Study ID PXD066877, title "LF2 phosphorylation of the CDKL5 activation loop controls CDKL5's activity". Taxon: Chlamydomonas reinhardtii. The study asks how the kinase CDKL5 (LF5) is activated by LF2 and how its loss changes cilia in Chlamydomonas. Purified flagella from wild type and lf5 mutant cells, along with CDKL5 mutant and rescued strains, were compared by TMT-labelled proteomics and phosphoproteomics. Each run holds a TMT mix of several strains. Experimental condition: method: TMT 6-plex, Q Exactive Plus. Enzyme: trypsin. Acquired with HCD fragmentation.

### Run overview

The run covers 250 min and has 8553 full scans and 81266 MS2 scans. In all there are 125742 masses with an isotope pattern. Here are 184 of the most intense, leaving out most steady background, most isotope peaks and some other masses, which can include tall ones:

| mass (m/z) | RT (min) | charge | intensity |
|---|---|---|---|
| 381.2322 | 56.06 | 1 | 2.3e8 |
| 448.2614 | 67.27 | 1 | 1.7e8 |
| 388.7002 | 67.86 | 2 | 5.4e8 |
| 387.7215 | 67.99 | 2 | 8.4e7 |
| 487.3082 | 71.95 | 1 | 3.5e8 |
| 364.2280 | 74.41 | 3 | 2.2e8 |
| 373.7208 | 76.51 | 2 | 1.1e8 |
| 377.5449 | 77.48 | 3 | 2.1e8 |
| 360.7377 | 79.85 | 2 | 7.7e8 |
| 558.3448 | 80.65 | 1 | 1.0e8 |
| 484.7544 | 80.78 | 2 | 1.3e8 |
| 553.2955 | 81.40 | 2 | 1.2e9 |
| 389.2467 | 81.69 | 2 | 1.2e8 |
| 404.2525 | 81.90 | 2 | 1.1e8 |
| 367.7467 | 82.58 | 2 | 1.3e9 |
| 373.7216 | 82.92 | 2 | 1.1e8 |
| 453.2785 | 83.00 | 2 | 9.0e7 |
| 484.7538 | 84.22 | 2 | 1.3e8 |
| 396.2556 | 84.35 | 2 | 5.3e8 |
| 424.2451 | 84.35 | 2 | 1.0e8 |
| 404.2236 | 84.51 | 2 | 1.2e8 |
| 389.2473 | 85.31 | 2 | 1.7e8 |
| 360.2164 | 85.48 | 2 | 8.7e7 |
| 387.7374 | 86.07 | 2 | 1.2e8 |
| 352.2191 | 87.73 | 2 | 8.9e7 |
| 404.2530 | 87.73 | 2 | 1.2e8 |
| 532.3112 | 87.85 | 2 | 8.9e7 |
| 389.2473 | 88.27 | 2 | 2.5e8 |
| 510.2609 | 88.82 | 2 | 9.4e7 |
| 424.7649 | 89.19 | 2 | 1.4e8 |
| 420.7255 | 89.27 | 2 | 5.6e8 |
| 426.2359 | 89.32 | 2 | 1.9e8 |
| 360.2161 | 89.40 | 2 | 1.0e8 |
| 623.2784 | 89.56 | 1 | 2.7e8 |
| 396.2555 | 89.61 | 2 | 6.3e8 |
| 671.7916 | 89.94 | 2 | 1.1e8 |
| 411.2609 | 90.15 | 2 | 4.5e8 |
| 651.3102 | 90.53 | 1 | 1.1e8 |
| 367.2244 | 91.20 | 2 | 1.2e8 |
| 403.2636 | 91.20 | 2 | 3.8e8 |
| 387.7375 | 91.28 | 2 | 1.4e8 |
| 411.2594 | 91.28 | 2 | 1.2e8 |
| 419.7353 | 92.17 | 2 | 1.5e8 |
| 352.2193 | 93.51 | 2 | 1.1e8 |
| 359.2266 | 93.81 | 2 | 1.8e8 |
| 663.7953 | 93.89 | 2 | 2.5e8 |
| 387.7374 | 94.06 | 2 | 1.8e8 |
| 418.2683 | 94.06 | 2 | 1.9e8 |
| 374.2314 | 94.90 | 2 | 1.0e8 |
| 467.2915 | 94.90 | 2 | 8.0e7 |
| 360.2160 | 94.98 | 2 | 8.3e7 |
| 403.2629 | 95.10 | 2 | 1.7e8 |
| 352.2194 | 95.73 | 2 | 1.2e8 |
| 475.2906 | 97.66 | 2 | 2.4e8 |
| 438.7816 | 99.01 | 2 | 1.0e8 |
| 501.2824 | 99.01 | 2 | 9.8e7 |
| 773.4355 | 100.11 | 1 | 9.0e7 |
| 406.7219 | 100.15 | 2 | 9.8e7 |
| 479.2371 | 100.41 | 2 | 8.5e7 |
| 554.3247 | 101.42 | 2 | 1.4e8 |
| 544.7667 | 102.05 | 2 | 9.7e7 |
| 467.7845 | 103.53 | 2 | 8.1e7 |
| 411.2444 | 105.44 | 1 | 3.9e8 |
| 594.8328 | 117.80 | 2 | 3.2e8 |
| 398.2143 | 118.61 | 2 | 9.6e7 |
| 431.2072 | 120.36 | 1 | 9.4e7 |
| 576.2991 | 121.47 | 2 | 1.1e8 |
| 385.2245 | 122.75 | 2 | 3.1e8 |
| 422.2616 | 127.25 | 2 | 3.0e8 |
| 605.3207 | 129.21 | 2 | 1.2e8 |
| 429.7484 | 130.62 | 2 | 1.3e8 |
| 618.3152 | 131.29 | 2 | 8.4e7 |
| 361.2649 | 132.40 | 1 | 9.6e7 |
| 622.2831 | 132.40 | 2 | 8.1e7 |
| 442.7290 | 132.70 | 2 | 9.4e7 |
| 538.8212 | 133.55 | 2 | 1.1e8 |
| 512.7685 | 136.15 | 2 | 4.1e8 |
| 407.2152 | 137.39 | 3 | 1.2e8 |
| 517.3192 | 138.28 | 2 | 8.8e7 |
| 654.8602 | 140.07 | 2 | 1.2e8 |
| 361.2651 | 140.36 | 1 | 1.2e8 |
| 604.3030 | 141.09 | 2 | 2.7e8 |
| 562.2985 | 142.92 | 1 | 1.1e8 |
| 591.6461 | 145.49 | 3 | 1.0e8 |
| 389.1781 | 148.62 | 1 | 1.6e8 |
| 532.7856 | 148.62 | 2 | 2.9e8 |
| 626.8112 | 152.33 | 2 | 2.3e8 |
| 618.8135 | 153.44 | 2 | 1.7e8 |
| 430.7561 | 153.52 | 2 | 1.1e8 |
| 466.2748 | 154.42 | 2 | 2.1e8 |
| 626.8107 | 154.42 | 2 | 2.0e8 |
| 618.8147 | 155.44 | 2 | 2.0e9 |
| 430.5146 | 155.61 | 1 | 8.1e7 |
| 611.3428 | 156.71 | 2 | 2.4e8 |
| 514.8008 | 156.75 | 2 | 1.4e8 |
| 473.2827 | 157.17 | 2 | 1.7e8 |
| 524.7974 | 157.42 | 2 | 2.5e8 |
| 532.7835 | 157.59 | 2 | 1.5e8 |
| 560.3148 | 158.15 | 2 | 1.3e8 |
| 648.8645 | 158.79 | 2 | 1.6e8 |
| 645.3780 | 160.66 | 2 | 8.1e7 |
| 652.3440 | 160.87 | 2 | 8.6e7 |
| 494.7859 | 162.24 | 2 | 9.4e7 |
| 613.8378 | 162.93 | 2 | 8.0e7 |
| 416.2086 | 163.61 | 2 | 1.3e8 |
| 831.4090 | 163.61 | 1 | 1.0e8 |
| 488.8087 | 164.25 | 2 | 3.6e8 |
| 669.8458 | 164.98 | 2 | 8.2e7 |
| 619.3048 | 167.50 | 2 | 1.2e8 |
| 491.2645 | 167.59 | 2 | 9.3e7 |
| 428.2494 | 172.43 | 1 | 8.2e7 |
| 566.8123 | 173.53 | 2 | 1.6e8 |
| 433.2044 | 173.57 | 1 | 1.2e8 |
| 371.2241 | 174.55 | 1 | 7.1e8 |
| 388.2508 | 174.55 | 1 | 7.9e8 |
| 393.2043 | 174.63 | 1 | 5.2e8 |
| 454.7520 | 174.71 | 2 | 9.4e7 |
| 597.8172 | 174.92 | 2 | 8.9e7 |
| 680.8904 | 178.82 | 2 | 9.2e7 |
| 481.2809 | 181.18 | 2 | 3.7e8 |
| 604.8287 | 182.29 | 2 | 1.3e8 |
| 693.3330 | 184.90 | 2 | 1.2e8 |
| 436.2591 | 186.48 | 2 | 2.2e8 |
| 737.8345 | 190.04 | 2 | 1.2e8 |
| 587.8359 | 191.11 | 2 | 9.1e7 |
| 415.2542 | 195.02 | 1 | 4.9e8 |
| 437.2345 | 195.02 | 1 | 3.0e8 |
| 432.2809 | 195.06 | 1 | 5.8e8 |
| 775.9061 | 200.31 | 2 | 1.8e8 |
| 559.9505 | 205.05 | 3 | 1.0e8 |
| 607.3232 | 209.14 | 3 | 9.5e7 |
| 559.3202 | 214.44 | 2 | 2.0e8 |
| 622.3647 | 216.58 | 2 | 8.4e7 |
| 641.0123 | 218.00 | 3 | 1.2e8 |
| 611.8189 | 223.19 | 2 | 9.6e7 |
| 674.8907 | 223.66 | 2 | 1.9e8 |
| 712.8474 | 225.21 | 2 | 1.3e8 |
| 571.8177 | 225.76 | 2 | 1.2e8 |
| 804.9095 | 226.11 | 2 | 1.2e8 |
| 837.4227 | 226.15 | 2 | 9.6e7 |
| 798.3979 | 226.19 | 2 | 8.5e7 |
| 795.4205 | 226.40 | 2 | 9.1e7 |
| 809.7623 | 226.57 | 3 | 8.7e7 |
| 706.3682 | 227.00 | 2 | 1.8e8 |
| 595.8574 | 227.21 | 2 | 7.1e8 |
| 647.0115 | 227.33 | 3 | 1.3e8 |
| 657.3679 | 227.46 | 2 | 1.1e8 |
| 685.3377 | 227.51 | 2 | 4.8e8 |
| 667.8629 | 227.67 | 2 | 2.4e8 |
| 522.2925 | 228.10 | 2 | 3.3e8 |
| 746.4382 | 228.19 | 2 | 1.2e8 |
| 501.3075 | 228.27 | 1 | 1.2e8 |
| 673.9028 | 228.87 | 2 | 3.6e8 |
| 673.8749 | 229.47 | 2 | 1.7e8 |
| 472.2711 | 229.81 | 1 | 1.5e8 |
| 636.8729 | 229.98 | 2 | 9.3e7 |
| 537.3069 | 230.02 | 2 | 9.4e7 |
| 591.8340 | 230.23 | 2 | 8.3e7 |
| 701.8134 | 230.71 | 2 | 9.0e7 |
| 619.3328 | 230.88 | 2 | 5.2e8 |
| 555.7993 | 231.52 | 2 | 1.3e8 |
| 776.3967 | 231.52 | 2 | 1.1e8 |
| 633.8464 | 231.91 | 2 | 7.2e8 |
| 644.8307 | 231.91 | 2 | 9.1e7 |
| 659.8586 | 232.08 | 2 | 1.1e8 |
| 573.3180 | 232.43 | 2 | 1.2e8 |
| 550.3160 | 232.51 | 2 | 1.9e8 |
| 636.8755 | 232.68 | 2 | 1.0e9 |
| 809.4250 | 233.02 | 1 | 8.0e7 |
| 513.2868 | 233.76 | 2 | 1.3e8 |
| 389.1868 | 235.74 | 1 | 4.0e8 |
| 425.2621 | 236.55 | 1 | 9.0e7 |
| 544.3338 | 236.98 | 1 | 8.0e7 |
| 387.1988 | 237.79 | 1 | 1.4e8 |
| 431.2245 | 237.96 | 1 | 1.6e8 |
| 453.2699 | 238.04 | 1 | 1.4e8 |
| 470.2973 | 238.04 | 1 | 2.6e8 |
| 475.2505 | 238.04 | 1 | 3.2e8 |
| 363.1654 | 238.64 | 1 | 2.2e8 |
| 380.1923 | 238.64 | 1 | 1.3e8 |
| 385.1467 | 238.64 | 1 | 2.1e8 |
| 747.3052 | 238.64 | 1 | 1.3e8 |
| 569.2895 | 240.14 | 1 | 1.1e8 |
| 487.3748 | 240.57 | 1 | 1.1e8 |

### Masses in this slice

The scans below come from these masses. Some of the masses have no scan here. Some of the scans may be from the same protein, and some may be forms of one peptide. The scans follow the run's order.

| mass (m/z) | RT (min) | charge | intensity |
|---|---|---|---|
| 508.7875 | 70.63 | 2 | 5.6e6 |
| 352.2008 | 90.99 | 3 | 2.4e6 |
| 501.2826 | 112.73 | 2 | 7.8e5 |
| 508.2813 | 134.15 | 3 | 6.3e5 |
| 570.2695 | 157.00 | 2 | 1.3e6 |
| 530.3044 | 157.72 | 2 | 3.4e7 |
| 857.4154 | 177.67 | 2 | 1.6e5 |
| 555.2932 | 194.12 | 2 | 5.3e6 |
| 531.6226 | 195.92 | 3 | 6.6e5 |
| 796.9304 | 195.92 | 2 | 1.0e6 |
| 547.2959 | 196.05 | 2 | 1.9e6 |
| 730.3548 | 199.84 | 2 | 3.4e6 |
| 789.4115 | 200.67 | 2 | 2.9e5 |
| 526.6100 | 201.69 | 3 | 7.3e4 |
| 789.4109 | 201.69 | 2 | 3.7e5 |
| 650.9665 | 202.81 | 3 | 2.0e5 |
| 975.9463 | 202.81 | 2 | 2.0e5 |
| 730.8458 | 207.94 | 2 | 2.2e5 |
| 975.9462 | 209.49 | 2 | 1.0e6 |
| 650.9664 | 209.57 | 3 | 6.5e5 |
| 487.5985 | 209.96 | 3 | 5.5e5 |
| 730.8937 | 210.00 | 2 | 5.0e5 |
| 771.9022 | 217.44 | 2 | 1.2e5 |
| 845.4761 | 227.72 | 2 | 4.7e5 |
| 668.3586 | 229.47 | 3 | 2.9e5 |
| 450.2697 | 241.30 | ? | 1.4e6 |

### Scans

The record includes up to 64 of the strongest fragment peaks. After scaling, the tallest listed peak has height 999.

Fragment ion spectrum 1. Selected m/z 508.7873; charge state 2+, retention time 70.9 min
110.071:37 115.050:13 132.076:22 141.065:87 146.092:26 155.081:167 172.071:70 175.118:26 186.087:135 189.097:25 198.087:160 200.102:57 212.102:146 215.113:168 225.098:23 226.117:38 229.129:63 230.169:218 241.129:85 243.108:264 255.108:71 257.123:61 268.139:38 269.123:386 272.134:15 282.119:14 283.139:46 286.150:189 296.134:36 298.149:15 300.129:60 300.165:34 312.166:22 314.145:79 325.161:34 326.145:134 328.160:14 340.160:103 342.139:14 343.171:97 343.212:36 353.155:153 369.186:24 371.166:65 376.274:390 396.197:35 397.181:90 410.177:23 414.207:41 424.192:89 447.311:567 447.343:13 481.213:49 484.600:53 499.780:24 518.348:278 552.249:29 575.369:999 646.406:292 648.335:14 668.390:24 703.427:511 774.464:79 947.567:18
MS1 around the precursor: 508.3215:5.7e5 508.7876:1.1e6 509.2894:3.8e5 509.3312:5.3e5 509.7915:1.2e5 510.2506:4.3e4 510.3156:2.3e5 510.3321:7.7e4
Labelled peaks: y1 (376.274), y2 (447.311), y3 (518.348), y4 (575.369), y5 (646.406), y6 (703.427), y7 (774.464), b3 (186.087), b4 (243.108), b5 (314.145), b6 (371.166), b4-H2O (225.098), b5-H2O (296.134), b6-H2O (353.155), b7-H2O (424.192), b8-H2O (481.213), b9-H2O (552.249), a4 (215.113), a5 (286.150), a6 (343.171), precursor-H2O++ (499.780), internal GG (115.050), internal GGG (172.071), internal AGA (200.102), internal GAGA (257.123), intact tag (230.169)
Best hit: AGGGAGAGAAK(+229.16) (confident, 99%)

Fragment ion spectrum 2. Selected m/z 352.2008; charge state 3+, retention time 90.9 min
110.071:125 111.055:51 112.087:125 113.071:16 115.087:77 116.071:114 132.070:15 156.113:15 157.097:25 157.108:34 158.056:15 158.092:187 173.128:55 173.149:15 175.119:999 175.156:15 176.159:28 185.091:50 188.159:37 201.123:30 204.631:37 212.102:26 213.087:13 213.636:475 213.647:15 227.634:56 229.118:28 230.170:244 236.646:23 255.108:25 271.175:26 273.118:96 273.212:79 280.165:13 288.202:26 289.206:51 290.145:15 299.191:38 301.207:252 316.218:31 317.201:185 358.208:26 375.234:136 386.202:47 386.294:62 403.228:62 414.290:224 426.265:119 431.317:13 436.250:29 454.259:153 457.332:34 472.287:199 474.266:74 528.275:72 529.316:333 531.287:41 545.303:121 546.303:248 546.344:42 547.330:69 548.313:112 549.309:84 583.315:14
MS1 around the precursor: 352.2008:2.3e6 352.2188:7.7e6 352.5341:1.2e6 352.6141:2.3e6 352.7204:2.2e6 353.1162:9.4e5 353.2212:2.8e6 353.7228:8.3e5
Labelled peaks: y1 (175.119), y2 (288.202), y3 (375.234), y4 (472.287), y4++ (236.646), b1 (317.201), b2 (454.259), b2++ (227.634), y1-H2O (157.108), y1-NH3 (158.092), y2-NH3 (271.175), y3-NH3 (358.208), b2-H2O (436.250), a1 (289.206), a2 (426.265), immonium H (110.071), immonium R-NH3 (112.087), intact tag (230.170)
Best hit: (+229.16)-SHEPSIR (probable, 85%) / something unlisted (unlikely, 15%)

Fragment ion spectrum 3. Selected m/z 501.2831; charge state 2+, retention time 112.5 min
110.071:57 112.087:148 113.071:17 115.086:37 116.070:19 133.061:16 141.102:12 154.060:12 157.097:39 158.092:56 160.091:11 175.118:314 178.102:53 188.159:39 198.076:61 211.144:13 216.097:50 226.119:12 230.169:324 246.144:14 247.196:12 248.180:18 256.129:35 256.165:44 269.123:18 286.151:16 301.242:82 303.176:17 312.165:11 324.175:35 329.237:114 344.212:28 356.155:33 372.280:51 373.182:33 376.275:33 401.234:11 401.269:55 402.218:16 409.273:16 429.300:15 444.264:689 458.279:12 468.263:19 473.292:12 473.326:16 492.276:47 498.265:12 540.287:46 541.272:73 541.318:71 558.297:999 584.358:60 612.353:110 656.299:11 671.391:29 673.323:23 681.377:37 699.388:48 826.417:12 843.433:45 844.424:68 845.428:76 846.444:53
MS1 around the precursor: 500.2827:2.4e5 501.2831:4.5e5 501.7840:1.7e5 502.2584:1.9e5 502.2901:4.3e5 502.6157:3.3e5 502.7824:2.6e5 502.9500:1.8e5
Labelled peaks: y1 (175.118), y2 (303.176), y5 (558.297), y6 (673.323), b1 (329.237), b2 (444.264), b3 (541.318), b4 (612.353), b5 (699.388), y1-NH3 (158.092), y2-NH3 (286.151), y3-NH3 (373.182), y5-H2O (540.287), y5-NH3 (541.272), y6-NH3 (656.299), b5-H2O (681.377), a1 (301.242), a4 (584.358), a5 (671.391), precursor-H2O++ (492.276), internal SQ (216.097), internal PAS (256.129), immonium R-NH3 (112.087), intact tag (230.169)
Best hit: (+229.16)-VDPASQR (confident, 99%)

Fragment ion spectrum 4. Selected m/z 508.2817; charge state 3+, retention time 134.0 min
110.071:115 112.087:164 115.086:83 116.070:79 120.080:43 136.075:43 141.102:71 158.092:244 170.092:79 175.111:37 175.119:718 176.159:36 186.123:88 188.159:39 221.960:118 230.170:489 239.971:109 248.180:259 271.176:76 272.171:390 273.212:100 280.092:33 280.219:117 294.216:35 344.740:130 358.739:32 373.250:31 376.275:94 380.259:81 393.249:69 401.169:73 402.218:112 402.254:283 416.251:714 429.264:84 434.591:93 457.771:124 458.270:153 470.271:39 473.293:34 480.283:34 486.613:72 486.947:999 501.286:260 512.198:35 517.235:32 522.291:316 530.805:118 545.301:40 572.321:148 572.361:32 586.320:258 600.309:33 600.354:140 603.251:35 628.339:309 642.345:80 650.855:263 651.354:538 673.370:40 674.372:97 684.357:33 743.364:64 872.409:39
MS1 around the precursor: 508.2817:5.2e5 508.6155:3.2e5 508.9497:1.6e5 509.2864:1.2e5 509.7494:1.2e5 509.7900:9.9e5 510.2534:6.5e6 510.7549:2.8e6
Labelled peaks: y1 (175.119), y4 (545.301), b1++ (294.216), b2++ (358.739), b3++ (416.251), y1-NH3 (158.092), y2-NH3 (271.176), y5-CH4SO (628.339), y6-CH4SO (743.364), y7-CH4SO (872.409), precursor-CH4SO+++ (486.947), immonium R-NH3 (112.087), intact tag (230.170)
Best hit: (+229.16)-K(+229.16)EDM(+15.99)EQLR (possible, 55%) / something unlisted (possible, 45%)

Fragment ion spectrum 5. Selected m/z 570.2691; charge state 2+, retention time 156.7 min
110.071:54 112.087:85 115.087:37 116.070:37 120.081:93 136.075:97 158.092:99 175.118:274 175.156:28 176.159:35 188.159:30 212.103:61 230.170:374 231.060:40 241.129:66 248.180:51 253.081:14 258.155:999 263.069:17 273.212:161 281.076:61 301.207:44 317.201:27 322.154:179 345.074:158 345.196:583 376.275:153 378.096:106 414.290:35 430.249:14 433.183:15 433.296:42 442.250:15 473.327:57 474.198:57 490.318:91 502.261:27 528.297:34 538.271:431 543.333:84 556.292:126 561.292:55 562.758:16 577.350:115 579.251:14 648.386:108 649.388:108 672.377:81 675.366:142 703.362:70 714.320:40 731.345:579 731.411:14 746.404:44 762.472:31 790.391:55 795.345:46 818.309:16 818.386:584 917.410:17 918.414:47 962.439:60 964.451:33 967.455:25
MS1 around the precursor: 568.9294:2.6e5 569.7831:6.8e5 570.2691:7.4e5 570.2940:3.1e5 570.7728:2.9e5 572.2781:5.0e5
Labelled peaks: y1 (175.118), y2 (322.154), y6 (795.345), b1 (345.196), b2 (442.250), b3 (556.292), b4 (703.362), b5 (818.386), y1-NH3 (158.092), y2-CH4SO (258.155), y6-CH4SO (731.345), a1 (317.201), a3 (528.297), a4 (675.366), a5 (790.391), precursor-CH4SO++ (538.271), internal PNFD (474.198), immonium R-NH3 (112.087), immonium F (120.081), intact tag (230.170)
Best hit: (+229.16)-DPNFDM(+15.99)R (likely, 70%) / something unlisted (unlikely, 30%)

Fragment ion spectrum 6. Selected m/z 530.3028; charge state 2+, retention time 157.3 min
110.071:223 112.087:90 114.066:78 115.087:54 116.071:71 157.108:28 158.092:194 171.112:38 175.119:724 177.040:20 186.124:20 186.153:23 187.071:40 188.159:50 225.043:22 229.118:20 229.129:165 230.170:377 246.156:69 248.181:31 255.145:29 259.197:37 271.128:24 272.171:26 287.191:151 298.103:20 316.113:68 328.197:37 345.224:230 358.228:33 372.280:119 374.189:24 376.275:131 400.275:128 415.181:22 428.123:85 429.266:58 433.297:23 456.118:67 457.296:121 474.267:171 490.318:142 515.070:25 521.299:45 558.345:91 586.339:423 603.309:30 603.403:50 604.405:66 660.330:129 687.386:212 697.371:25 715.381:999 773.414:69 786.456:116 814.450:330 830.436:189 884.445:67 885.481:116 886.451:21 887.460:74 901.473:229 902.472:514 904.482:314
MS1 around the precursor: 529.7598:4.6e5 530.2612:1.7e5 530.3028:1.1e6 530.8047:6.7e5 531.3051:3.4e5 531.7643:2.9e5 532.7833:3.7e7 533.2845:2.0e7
Labelled peaks: y1 (175.119), y2 (246.156), y3 (345.224), y4 (474.267), y5 (603.309), y6 (660.330), y7 (773.414), b1 (287.191), b2 (400.275), b3 (457.296), b4 (586.339), b5 (715.381), b6 (814.450), b7 (885.481), y1-H2O (157.108), y1-NH3 (158.092), y2-NH3 (229.129), y3-NH3 (328.197), b5-H2O (697.371), a1 (259.197), a2 (372.280), a4 (558.345), a5 (687.386), a6 (786.456), precursor-H2O++ (521.299), internal IG (171.112), internal GE (187.071), internal EV (229.118), internal GEE-H2O (298.103), internal GEE (316.113), internal GEEV (415.181), immonium R-NH3 (112.087), intact tag (230.170)
Best hit: (+229.16)-GIGEEVAR (confident, 99%)

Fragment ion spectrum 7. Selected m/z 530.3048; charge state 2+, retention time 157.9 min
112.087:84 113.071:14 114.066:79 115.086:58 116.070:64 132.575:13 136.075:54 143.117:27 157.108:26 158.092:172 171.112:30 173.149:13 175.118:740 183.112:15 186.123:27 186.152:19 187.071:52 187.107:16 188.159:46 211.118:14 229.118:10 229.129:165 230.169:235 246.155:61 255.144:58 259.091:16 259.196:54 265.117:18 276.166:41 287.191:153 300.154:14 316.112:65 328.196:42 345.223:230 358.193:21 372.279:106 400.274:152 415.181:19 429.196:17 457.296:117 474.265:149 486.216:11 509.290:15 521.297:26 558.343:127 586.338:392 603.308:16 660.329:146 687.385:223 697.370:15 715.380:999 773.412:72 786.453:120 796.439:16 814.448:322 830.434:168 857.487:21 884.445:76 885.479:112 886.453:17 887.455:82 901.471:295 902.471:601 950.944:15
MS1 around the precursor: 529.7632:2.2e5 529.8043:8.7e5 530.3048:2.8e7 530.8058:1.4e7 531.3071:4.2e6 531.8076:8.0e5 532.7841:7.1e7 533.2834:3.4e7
Same precursor as scan 6. Recurring here: scan 6's b7, y1, y2, y3, y4, y5, y6 and y7.
Labelled peaks: y1 (175.118), y2 (246.155), y3 (345.223), y4 (474.265), y5 (603.308), y6 (660.329), y7 (773.412), b1 (287.191), b2 (400.274), b3 (457.296), b4 (586.338), b5 (715.380), b6 (814.448), b7 (885.479), y1-H2O (157.108), y1-NH3 (158.092), y2-NH3 (229.129), y3-NH3 (328.196), b5-H2O (697.370), b6-H2O (796.439), a1 (259.196), a2 (372.279), a4 (558.343), a5 (687.385), a6 (786.453), a7 (857.487), precursor-H2O++ (521.297), internal IG-CO (143.117), internal IG (171.112), internal GE (187.071), internal EV (229.118), internal EE (259.091), internal IGE (300.154), internal GEE (316.112), internal GEEV (415.181), internal IGEE (429.196), immonium R-NH3 (112.087), intact tag (230.169)
Best hit: (+229.16)-GIGEEVAR (confident, 99%)

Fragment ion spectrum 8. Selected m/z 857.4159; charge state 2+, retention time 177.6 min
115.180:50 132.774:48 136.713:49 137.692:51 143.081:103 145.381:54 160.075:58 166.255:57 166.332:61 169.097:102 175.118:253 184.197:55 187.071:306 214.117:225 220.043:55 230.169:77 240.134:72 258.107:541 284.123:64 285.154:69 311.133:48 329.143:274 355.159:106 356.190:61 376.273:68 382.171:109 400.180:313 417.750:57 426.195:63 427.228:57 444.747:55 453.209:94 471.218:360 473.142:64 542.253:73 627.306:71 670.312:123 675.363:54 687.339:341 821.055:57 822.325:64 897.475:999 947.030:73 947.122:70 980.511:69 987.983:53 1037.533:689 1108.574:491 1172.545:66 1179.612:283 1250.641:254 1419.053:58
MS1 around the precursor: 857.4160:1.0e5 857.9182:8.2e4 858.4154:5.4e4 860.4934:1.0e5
Labelled peaks: y1 (175.118), y6 (687.339), y8 (897.475), b2 (187.071), b3 (258.107), b4 (329.143), b5 (400.180), b6 (471.218), b7 (542.253), b9 (670.312), y9-CH4SO (980.511), y10-CH4SO (1037.533), y11-CH4SO (1108.574), y12-CH4SO (1179.612), y13-CH4SO (1250.641), b4-H2O (311.133), b5-H2O (382.171), b6-H2O (453.209), internal AA (143.081), internal AAA (214.117), internal AAAA (285.154)
Best hit: DAAAAAAAGM(+15.99)PLPTANER (confident, 99%)

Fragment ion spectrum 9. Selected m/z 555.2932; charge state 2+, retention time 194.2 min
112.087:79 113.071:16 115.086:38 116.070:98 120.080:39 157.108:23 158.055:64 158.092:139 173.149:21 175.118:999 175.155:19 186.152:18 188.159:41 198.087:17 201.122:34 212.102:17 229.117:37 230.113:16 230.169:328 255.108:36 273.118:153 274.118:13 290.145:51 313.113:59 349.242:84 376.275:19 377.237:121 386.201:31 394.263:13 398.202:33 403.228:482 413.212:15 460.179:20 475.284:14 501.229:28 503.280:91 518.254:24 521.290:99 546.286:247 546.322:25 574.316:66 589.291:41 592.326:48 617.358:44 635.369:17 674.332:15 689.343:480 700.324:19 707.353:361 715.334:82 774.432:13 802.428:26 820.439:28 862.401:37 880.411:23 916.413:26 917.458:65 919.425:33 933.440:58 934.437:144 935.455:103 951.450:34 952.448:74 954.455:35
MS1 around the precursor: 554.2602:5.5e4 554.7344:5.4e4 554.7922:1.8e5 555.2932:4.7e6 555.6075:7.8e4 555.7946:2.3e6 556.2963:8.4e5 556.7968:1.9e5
Labelled peaks: y1 (175.118), y2 (290.145), y3 (403.228), y4 (518.254), y5 (589.291), b2 (521.290), b3 (592.326), b4 (707.353), b5 (820.439), b6 (935.455), y1-H2O (157.108), y1-NH3 (158.092), y2-NH3 (273.118), y3-NH3 (386.201), y4-NH3 (501.229), y6-NH3 (700.324), b2-H2O (503.280), b3-H2O (574.316), b4-H2O (689.343), b5-H2O (802.428), b6-H2O (917.458), precursor-H2O++ (546.286), internal DI-CO (201.122), internal DI (229.117), immonium R-NH3 (112.087), intact tag (230.169)
Best hit: (+229.16)-YQADIDR (confident, 99%)

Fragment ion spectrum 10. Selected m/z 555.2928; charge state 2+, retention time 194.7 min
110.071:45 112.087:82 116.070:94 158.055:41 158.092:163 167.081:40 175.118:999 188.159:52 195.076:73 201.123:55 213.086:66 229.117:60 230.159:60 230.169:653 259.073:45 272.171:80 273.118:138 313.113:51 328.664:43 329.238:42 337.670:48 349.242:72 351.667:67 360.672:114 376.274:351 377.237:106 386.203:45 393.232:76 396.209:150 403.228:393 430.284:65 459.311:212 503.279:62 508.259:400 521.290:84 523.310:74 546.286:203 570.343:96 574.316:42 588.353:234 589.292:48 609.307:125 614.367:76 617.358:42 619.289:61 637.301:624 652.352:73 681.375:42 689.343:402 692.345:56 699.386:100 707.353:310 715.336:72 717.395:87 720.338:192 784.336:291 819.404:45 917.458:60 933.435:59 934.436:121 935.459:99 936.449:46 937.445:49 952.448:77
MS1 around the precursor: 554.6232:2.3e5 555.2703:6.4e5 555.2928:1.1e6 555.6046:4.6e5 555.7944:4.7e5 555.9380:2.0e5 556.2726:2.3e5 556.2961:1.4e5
Same precursor as scan 9. Shared peaks include scan 9's b2, b4, b6, y1, y3 and y5.
Labelled peaks: y1 (175.118), y3 (403.228), y5 (589.292), b1 (393.232), b2 (521.290), b4 (707.353), b6 (935.459), y1-NH3 (158.092), y2-NH3 (273.118), y3-NH3 (386.203), b2-H2O (503.279), b3-H2O (574.316), b4-H2O (689.343), b6-H2O (917.458), precursor-H2O++ (546.286), immonium R-NH3 (112.087), intact tag (230.169)
Best hit: (+229.16)-YQADIDR (probable, 90%)

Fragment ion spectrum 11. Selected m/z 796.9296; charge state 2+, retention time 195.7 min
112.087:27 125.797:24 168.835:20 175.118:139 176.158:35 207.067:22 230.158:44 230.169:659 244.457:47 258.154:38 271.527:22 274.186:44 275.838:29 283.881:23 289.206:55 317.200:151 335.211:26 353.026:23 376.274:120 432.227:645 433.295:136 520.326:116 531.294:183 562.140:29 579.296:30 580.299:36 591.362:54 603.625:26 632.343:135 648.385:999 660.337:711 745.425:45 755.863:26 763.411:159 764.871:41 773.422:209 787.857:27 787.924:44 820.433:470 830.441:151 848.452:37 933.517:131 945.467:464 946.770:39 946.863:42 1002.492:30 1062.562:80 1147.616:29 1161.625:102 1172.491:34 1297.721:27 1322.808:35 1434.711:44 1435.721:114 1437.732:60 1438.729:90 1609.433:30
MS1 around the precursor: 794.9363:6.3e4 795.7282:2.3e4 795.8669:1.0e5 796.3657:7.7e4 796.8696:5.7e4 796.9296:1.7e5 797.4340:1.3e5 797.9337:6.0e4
Labelled peaks: y1 (376.274), y2 (433.295), y3 (520.326), y4 (591.362), y5 (648.385), y6 (763.411), y7 (820.433), y8 (933.517), y9 (1062.562), y10 (1161.625), b1 (317.200), b2 (432.227), b3 (531.294), b4 (660.337), b5 (773.422), b6 (830.441), b7 (945.467), b8 (1002.492), a1 (289.206), a4 (632.343), a5 (745.425), precursor-H2O++ (787.924), intact tag (230.169)
Best hit: (+229.16)-SDVEIGN(+0.98)GASGK(+229.16) (confident, 99%)

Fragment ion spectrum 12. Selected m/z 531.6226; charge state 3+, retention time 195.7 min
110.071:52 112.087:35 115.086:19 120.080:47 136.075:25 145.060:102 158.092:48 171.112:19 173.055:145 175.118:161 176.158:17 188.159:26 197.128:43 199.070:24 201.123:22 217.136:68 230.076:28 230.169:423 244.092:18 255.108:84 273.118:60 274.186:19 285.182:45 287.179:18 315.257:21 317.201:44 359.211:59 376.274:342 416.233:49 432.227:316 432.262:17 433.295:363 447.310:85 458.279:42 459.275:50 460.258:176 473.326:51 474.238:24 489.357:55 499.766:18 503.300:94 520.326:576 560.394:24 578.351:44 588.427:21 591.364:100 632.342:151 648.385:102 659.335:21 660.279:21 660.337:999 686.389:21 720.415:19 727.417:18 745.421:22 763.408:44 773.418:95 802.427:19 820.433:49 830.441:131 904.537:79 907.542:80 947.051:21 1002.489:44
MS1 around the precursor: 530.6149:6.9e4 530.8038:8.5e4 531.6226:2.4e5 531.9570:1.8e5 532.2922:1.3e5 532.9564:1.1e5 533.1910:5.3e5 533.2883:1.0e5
Same neutral mass as scan 11, in a different charge state and at about the same time. The peaks in common include scan 11's b8, y1, y2, y3, y4, y5, y6 and y7.
Labelled peaks: y1 (376.274), y2 (433.295), y3 (520.326), y4 (591.364), y5 (648.385), y6 (763.408), y7 (820.433), b1 (317.201), b2 (432.227), b4 (660.337), b5 (773.418), b6 (830.441), b8 (1002.489), y4-H2O++ (287.179), y7-H2O (802.427), a3 (503.300), a4 (632.342), a5 (745.421), internal SG (145.060), internal IG (171.112), internal GN(+0.98) (173.055), internal GN(+0.98)G (230.076), internal N(+0.98)GA (244.092), internal GASG (273.118), intact tag (230.169)
Best hit: (+229.16)-SDVEIGN(+0.98)GASGK(+229.16) (confident, 99%)

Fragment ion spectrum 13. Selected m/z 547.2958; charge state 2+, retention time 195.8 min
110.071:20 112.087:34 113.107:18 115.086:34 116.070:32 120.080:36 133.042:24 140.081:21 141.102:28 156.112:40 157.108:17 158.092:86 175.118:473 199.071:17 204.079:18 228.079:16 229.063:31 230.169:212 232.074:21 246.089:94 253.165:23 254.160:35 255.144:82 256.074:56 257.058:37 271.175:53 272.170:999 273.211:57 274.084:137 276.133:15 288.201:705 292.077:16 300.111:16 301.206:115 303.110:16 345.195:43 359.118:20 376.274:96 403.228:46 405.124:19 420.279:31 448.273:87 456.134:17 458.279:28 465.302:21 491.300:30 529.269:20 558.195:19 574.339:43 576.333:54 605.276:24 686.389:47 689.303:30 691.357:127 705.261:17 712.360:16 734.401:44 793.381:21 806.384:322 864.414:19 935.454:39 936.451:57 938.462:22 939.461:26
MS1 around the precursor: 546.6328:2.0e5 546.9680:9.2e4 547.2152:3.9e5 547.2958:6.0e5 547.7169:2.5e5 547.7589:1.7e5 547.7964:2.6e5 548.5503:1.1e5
Labelled peaks: y1 (175.118), y2 (288.201), y3 (403.228), y6 (793.381), b1 (301.206), b2 (448.273), b3 (576.333), b4 (691.357), b5 (806.384), y1-H2O (157.108), y1-NH3 (158.092), y2-NH3 (271.175), a1 (273.211), a2 (420.279), internal FQ (276.133), internal QDD (359.118), immonium R-NH3 (112.087), immonium F (120.080), intact tag (230.169)
Best hit: (+229.16)-AFQDDIR (confident, 99%)

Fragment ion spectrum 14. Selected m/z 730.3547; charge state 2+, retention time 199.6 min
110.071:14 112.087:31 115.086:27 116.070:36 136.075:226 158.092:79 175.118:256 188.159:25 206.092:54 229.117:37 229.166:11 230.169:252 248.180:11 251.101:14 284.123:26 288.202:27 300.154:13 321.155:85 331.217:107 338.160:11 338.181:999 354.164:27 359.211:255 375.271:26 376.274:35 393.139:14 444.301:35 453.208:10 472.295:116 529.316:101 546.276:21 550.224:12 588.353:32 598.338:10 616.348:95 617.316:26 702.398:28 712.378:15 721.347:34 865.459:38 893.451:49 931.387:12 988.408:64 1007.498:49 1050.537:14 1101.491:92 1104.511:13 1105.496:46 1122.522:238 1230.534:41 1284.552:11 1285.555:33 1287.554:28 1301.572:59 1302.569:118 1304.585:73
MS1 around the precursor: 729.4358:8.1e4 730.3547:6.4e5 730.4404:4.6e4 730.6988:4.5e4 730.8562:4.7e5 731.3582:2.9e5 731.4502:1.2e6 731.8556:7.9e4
Labelled peaks: y1 (175.118), y2 (338.181), y3 (453.208), y7 (931.387), y8 (988.408), y9 (1101.491), b1 (359.211), b2 (472.295), b3 (529.316), b4 (616.348), b6 (893.451), b7 (1007.498), b8 (1122.522), y1-NH3 (158.092), y2-NH3 (321.155), y4-NH3 (550.224), b4-H2O (598.338), b5-H2O (712.378), b8-H2O (1104.511), b8-NH3 (1105.496), a1 (331.217), a2 (444.301), a4 (588.353), a6 (865.459), precursor-H2O++ (721.347), internal YND (393.139), immonium R-NH3 (112.087), immonium Y (136.075), intact tag (230.169)
Best hit: (+229.16)-ELGSNYNDYR (confident, 99%)

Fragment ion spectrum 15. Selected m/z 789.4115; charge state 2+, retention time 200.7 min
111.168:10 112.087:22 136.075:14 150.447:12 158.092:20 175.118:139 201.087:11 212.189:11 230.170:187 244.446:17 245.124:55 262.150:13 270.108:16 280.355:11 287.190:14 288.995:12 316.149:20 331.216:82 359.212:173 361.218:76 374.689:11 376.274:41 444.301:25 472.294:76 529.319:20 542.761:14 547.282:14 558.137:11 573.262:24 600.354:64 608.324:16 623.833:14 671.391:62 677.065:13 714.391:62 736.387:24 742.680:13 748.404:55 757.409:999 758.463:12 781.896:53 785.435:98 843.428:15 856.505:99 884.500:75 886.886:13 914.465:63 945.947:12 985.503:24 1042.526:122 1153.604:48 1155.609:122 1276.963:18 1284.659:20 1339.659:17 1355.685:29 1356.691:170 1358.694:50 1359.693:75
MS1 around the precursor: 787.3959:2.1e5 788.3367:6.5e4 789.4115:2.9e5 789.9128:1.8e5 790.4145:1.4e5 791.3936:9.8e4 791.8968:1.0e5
Labelled peaks: y1 (175.118), y2 (262.150), y3 (361.218), y5 (547.282), b1 (359.212), b2 (472.294), b3 (529.319), b4 (600.354), b5 (671.391), b6 (785.435), b7 (884.500), y1-NH3 (158.092), y2-NH3 (245.124), y8-CH4SO (843.428), y9-CH4SO (914.465), y10-CH4SO (985.503), y11-CH4SO (1042.526), y12-CH4SO (1155.609), b10-CH4SO (1153.604), a1 (331.216), a2 (444.301), a7 (856.505), precursor-CH4SO++ (757.409), internal EVS (316.149), immonium R-NH3 (112.087), intact tag (230.170)
Best hit: (+229.16)-ELGAANVM(+15.99)GEVSR (confident, 99%)

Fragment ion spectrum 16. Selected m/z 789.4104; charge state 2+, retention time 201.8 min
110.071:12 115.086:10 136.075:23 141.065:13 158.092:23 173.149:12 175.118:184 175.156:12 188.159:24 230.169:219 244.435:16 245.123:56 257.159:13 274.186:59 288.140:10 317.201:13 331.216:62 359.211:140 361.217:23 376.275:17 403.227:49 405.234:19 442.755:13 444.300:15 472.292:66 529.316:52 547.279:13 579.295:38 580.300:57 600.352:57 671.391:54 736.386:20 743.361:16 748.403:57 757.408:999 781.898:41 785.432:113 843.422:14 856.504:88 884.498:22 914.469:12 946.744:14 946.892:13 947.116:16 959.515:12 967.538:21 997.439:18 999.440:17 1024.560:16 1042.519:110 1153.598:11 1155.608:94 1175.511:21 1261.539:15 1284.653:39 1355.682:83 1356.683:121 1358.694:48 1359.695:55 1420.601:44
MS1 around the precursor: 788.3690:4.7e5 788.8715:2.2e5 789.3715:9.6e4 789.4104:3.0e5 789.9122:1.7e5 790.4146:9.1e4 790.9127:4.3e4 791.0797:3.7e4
The same precursor as scan 15. Shared peaks include that scan's b3, b4, b5, b6, b7, y1, y3 and y5.
Labelled peaks: y1 (175.118), y3 (361.217), y5 (547.279), b1 (359.211), b2 (472.292), b3 (529.316), b4 (600.352), b5 (671.391), b6 (785.432), b7 (884.498), y1-NH3 (158.092), y2-NH3 (245.123), y8-CH4SO (843.422), y9-CH4SO (914.469), y11-CH4SO (1042.519), y12-CH4SO (1155.608), b8-CH4SO (967.538), b9-CH4SO (1024.560), b10-CH4SO (1153.598), a1 (331.216), a2 (444.300), a7 (856.504), precursor-CH4SO++ (757.408), intact tag (230.169)
Best hit: (+229.16)-ELGAANVM(+15.99)GEVSR (probable, 95%)

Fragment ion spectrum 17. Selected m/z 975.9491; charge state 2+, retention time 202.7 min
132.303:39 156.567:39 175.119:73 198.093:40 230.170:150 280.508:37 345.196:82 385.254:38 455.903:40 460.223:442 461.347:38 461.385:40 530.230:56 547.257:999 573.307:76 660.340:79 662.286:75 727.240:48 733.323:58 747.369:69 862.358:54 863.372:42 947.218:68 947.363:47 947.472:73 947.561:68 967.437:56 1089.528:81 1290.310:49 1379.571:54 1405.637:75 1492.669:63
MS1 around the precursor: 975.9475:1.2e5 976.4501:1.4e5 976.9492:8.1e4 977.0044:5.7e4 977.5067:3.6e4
Labelled peaks: y1 (175.119), y7 (547.257), y8 (662.286), y9 (733.323), y10 (862.358), b1 (345.196), b2 (460.223), b3 (573.307), b4 (660.340), b5 (747.369), b8 (1089.528), y7-NH3 (530.230), precursor-NH3++ (967.437), intact tag (230.170)
Best hit: (+229.16)-DDLSSLNDEADGGGGGSR (confident, 99%)

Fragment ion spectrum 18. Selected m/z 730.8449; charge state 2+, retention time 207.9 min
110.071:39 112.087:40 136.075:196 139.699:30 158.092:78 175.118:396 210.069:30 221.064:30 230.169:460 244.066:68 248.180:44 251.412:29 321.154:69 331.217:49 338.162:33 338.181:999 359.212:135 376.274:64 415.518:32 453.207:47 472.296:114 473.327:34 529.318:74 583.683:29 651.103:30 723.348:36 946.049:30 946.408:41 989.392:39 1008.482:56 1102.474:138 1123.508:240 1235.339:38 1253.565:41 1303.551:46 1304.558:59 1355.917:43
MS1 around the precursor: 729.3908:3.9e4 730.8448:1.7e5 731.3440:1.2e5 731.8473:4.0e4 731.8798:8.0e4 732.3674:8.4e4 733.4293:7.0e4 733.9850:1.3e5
Against scan 14, this peptide measures about 0.98 Da heavier. The peaks in common include scan 14's b1, b2, b3, y1, y2 and y3. Moved by the same mass: that scan's b7 to 1008.482, b8 to 1123.508, y8 to 989.392, y9 to 1102.474.
Labelled peaks: y1 (175.118), y2 (338.181), y3 (453.207), y8 (989.392), y9 (1102.474), b1 (359.212), b2 (472.296), b3 (529.318), b7 (1008.482), b8 (1123.508), y1-NH3 (158.092), y2-NH3 (321.154), a1 (331.217), immonium R-NH3 (112.087), immonium Y (136.075), intact tag (230.169)
Best hit: (+229.16)-ELGSNYN(+0.98)DYR (probable, 95%)

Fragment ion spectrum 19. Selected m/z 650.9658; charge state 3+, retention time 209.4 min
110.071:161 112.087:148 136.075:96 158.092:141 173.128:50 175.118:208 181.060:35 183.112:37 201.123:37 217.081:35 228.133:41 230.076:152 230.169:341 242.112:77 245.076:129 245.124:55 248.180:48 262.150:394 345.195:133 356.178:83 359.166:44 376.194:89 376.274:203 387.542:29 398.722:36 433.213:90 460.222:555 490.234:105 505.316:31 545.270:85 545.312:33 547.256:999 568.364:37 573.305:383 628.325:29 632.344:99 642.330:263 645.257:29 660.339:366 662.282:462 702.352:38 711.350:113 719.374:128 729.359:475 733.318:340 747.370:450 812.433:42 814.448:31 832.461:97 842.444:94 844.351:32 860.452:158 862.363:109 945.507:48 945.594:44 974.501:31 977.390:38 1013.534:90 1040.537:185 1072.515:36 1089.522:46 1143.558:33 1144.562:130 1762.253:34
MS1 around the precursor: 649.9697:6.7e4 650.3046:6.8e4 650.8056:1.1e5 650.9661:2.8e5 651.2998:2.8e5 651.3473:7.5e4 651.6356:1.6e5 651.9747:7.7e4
Same neutral mass as scan 17, in a different charge state, but 7 min later. Recurring here: scan 17's b4, b5, b8, y1, y7, y8, y9 and y10.
Labelled peaks: y1 (175.118), y2 (262.150), y4 (376.194), y5 (433.213), y6 (490.234), y7 (547.256), y8 (662.282), y9 (733.318), y10 (862.363), y11 (977.390), b1 (345.195), b2 (460.222), b3 (573.305), b4 (660.339), b5 (747.370), b6 (860.452), b7 (974.501), b8 (1089.522), y1-NH3 (158.092), y2-NH3 (245.124), y4-NH3 (359.166), y8-NH3 (645.257), y10-H2O (844.351), b4-H2O (642.330), b5-H2O (729.359), b6-H2O (842.444), a3 (545.312), a4 (632.344), a5 (719.374), a6 (832.461), internal LS-CO (173.128), internal LS-H2O (183.112), internal LS (201.123), internal DE-CO (217.081), internal LN (228.133), internal ND (230.076), internal DE (245.076), immonium R-NH3 (112.087), intact tag (230.169)
Best hit: (+229.16)-DDLSSLNDEADGGGGGSR (confident, 99%)

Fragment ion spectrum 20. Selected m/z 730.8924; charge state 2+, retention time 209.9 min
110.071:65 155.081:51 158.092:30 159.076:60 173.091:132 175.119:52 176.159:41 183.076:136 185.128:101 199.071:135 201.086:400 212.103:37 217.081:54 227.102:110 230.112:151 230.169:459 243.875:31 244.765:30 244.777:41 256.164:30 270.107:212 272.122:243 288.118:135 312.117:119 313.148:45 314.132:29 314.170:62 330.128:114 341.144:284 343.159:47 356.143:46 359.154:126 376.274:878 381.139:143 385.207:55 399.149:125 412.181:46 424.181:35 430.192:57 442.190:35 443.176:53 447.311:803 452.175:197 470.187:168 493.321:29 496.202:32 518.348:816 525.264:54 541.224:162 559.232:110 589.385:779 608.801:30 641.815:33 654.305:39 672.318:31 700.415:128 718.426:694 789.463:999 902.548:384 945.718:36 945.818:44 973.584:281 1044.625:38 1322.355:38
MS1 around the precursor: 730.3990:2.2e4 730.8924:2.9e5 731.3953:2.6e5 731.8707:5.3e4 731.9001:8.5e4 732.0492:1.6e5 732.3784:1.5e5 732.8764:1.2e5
Labelled peaks: y1 (376.274), y2 (447.311), y3 (518.348), y4 (589.385), y5 (718.426), y6 (789.463), y7 (902.548), y8 (973.584), y9 (1044.625), b2 (201.086), b3 (330.128), b6 (559.232), b7 (672.318), y5-H2O (700.415), b2-H2O (183.076), b3-H2O (312.117), b4-H2O (399.149), b5-H2O (470.187), b6-H2O (541.224), b7-H2O (654.305), a2 (173.091), internal SA (159.076), internal AL (185.128), internal ES-H2O (199.071), internal SAA-H2O (212.103), internal ES (217.081), internal SAA (230.112), internal AAL (256.164), internal AES-H2O (270.107), internal AEA (272.122), internal AES (288.118), internal LAE (314.170), internal AEAA (343.159), internal AESA (359.154), internal ALAE (385.207), intact tag (230.169)
Best hit: EAESAALAEAAAK(+229.16) (confident, 99%)

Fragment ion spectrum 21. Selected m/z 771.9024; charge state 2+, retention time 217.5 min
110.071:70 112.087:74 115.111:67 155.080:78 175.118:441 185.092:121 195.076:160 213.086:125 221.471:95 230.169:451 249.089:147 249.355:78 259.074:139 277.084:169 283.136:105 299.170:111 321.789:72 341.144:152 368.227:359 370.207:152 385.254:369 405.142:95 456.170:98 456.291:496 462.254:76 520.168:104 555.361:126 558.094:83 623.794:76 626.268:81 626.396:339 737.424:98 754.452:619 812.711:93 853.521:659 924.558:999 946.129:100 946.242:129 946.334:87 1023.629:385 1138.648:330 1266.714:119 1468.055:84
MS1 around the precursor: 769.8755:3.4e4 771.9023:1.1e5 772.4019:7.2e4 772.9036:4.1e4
Labelled peaks: y1 (175.118), y3 (385.254), y4 (456.291), y5 (555.361), y6 (626.396), y7 (754.452), y8 (853.521), y9 (924.558), y10 (1023.629), y11 (1138.648), y12 (1266.714), b2 (277.084), b3 (405.142), b4 (520.168), y3-NH3 (368.227), y7-NH3 (737.424), b2-CH4SO (213.086), b2-H2O (259.074), b3-CH4SO (341.144), b4-CH4SO (456.170), a2 (249.089), internal AVQ (299.170), internal AVQA (370.207), immonium R-NH3 (112.087)
Best hit: M(+15.99)EQDVAVQAVAPLR (confident, 99%)

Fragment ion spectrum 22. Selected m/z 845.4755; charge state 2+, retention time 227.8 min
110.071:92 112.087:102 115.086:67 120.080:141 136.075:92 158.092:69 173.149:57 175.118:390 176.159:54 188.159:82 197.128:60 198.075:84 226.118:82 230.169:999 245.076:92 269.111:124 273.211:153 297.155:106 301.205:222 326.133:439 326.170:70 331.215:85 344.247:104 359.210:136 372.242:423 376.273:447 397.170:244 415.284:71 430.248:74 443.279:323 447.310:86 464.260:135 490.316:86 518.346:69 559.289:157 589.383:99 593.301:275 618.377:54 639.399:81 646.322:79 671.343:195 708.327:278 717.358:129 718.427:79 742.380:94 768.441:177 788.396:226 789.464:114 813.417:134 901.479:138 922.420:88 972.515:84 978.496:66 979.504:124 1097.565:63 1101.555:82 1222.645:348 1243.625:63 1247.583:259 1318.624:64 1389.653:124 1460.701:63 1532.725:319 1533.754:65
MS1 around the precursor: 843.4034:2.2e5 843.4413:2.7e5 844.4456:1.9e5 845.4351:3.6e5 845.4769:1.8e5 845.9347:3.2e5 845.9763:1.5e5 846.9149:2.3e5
Compared with scan 20, this peptide measures about 229.17 Da heavier. The peaks in common include that scan's y1, y2, y3, y4, y5 and y6. Moved by the same mass: that scan's b2 to 430.248, b3 to 559.289, b6 to 788.396, b7 to 901.479.
Labelled peaks: y1 (376.273), y2 (447.310), y3 (518.346), y4 (589.383), y5 (718.427), y6 (789.464), b1 (359.210), b2 (430.248), b3 (559.289), b4 (646.322), b5 (717.358), b6 (788.396), b7 (901.479), b8 (972.515), b9 (1101.555), b11 (1243.625), a1 (331.215), intact tag (230.169)
Best hit: (+229.16)-EAESAALAEAAAK(+229.16) (confident, 99%)

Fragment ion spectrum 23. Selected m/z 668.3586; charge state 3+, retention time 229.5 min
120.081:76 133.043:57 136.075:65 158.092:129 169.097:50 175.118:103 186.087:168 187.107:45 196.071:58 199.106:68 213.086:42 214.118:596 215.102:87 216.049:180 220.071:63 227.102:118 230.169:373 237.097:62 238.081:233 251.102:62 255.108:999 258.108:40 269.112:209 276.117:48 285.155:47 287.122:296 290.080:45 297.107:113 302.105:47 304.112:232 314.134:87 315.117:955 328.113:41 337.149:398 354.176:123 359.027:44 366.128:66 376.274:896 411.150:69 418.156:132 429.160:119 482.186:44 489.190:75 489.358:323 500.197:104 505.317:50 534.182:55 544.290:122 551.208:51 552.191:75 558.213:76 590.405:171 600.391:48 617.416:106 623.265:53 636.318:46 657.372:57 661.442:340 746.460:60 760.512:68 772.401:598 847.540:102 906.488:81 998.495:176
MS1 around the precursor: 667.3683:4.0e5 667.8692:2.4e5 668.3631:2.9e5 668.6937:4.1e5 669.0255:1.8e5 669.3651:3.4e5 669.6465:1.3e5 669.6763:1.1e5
Labelled peaks: y1 (376.274), y2 (489.358), y3 (617.416), y4 (746.460), y5 (906.488), b3 (544.290), b4 (657.372), b5 (772.401), b7 (998.495), y3-NH3 (600.391), immonium C(cam) (133.043), intact tag (230.169)
Best hit: (+229.16)-ANELDPEVC(+57.02)EQLK(+229.16) (confident, 99%)

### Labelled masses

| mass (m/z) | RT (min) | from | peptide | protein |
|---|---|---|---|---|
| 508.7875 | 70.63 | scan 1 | AGGGAGAGAAK(+229.16) | Uncharacterized protein (A8J3B6) |
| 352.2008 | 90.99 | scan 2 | (+229.16)-SHEPSIR | Uncharacterized protein (A8J3B6) |
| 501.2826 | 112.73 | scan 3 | (+229.16)-VDPASQR | Aconitate hydratase, mitochondrial (A0A2K3E7I5) |
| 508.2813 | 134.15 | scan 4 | (+229.16)-K(+229.16)EDM(+15.99)EQLR (uncertain) | Inositol polyphosphate multikinase (A8IYR0), if the peptide is right |
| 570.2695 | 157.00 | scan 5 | (+229.16)-DPNFDM(+15.99)R (uncertain) | Uncharacterized protein (A8J3B6), if the peptide is right |
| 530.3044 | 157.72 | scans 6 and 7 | (+229.16)-GIGEEVAR | Uncharacterized protein (A8J3B6) |
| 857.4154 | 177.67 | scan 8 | DAAAAAAAGM(+15.99)PLPTANER | Uncharacterized protein (A8J3B6) |
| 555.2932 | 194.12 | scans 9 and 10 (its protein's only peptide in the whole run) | (+229.16)-YQADIDR | Uncharacterized protein (A8J6A7) (rests on one peptide) |
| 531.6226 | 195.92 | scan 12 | (+229.16)-SDVEIGN(+0.98)GASGK(+229.16) | Calcium-transporting ATPase (A0A2K3DDM4) |
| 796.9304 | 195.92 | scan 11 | (+229.16)-SDVEIGN(+0.98)GASGK(+229.16) | Calcium-transporting ATPase (A0A2K3DDM4) |
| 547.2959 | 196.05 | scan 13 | (+229.16)-AFQDDIR | Inositol polyphosphate multikinase (A8IYR0) |
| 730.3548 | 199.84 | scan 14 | (+229.16)-ELGSNYNDYR | Calcium-transporting ATPase (A0A2K3DDM4) |
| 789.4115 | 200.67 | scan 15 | (+229.16)-ELGAANVM(+15.99)GEVSR | Uncharacterized protein (A8J3B6) |
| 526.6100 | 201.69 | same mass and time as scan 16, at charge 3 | (+229.16)-ELGAANVM(+15.99)GEVSR | Uncharacterized protein (A8J3B6) |
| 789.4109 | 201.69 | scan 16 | (+229.16)-ELGAANVM(+15.99)GEVSR | Uncharacterized protein (A8J3B6) |
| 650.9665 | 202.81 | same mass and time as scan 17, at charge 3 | (+229.16)-DDLSSLNDEADGGGGGSR | Uncharacterized protein (A8J3B6) |
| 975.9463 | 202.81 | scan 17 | (+229.16)-DDLSSLNDEADGGGGGSR | Uncharacterized protein (A8J3B6) |
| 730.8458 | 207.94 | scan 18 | (+229.16)-ELGSNYN(+0.98)DYR | Calcium-transporting ATPase (A0A2K3DDM4) |
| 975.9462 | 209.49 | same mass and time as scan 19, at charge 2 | (+229.16)-DDLSSLNDEADGGGGGSR | Uncharacterized protein (A8J3B6) |
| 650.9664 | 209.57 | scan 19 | (+229.16)-DDLSSLNDEADGGGGGSR | Uncharacterized protein (A8J3B6) |
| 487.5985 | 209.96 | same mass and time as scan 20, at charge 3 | EAESAALAEAAAK(+229.16) | Uncharacterized protein (A8J3B6) |
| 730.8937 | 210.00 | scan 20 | EAESAALAEAAAK(+229.16) | Uncharacterized protein (A8J3B6) |
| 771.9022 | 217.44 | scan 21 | M(+15.99)EQDVAVQAVAPLR | Uncharacterized protein (A8J3B6) |
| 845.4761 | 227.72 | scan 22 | (+229.16)-EAESAALAEAAAK(+229.16) | Uncharacterized protein (A8J3B6) |
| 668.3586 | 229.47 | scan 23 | (+229.16)-ANELDPEVC(+57.02)EQLK(+229.16) | Calcium-transporting ATPase (A0A2K3DDM4) |
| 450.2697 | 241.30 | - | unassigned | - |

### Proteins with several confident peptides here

- Scans 1, 2, 6, 7, 8, 15, 16, 17, 19, 20, 21 and 22: 8 peptides of Uncharacterized protein (CHLRE_16g674515v5, A8J3B6). These scans cover residues 167-179, 240-247, 345-358, 427-444, 563-573, 846-852, 946-958 and 964-981 of its 1024 residues. Scan 5 may belong here too.
- Scans 11, 12, 14, 18 and 23: 3 peptides of Calcium-transporting ATPase (CHLRE_09g388850v5, A0A2K3DDM4). These scans cover residues 411-423, 460-469 and 1156-1167 of its 1168 residues.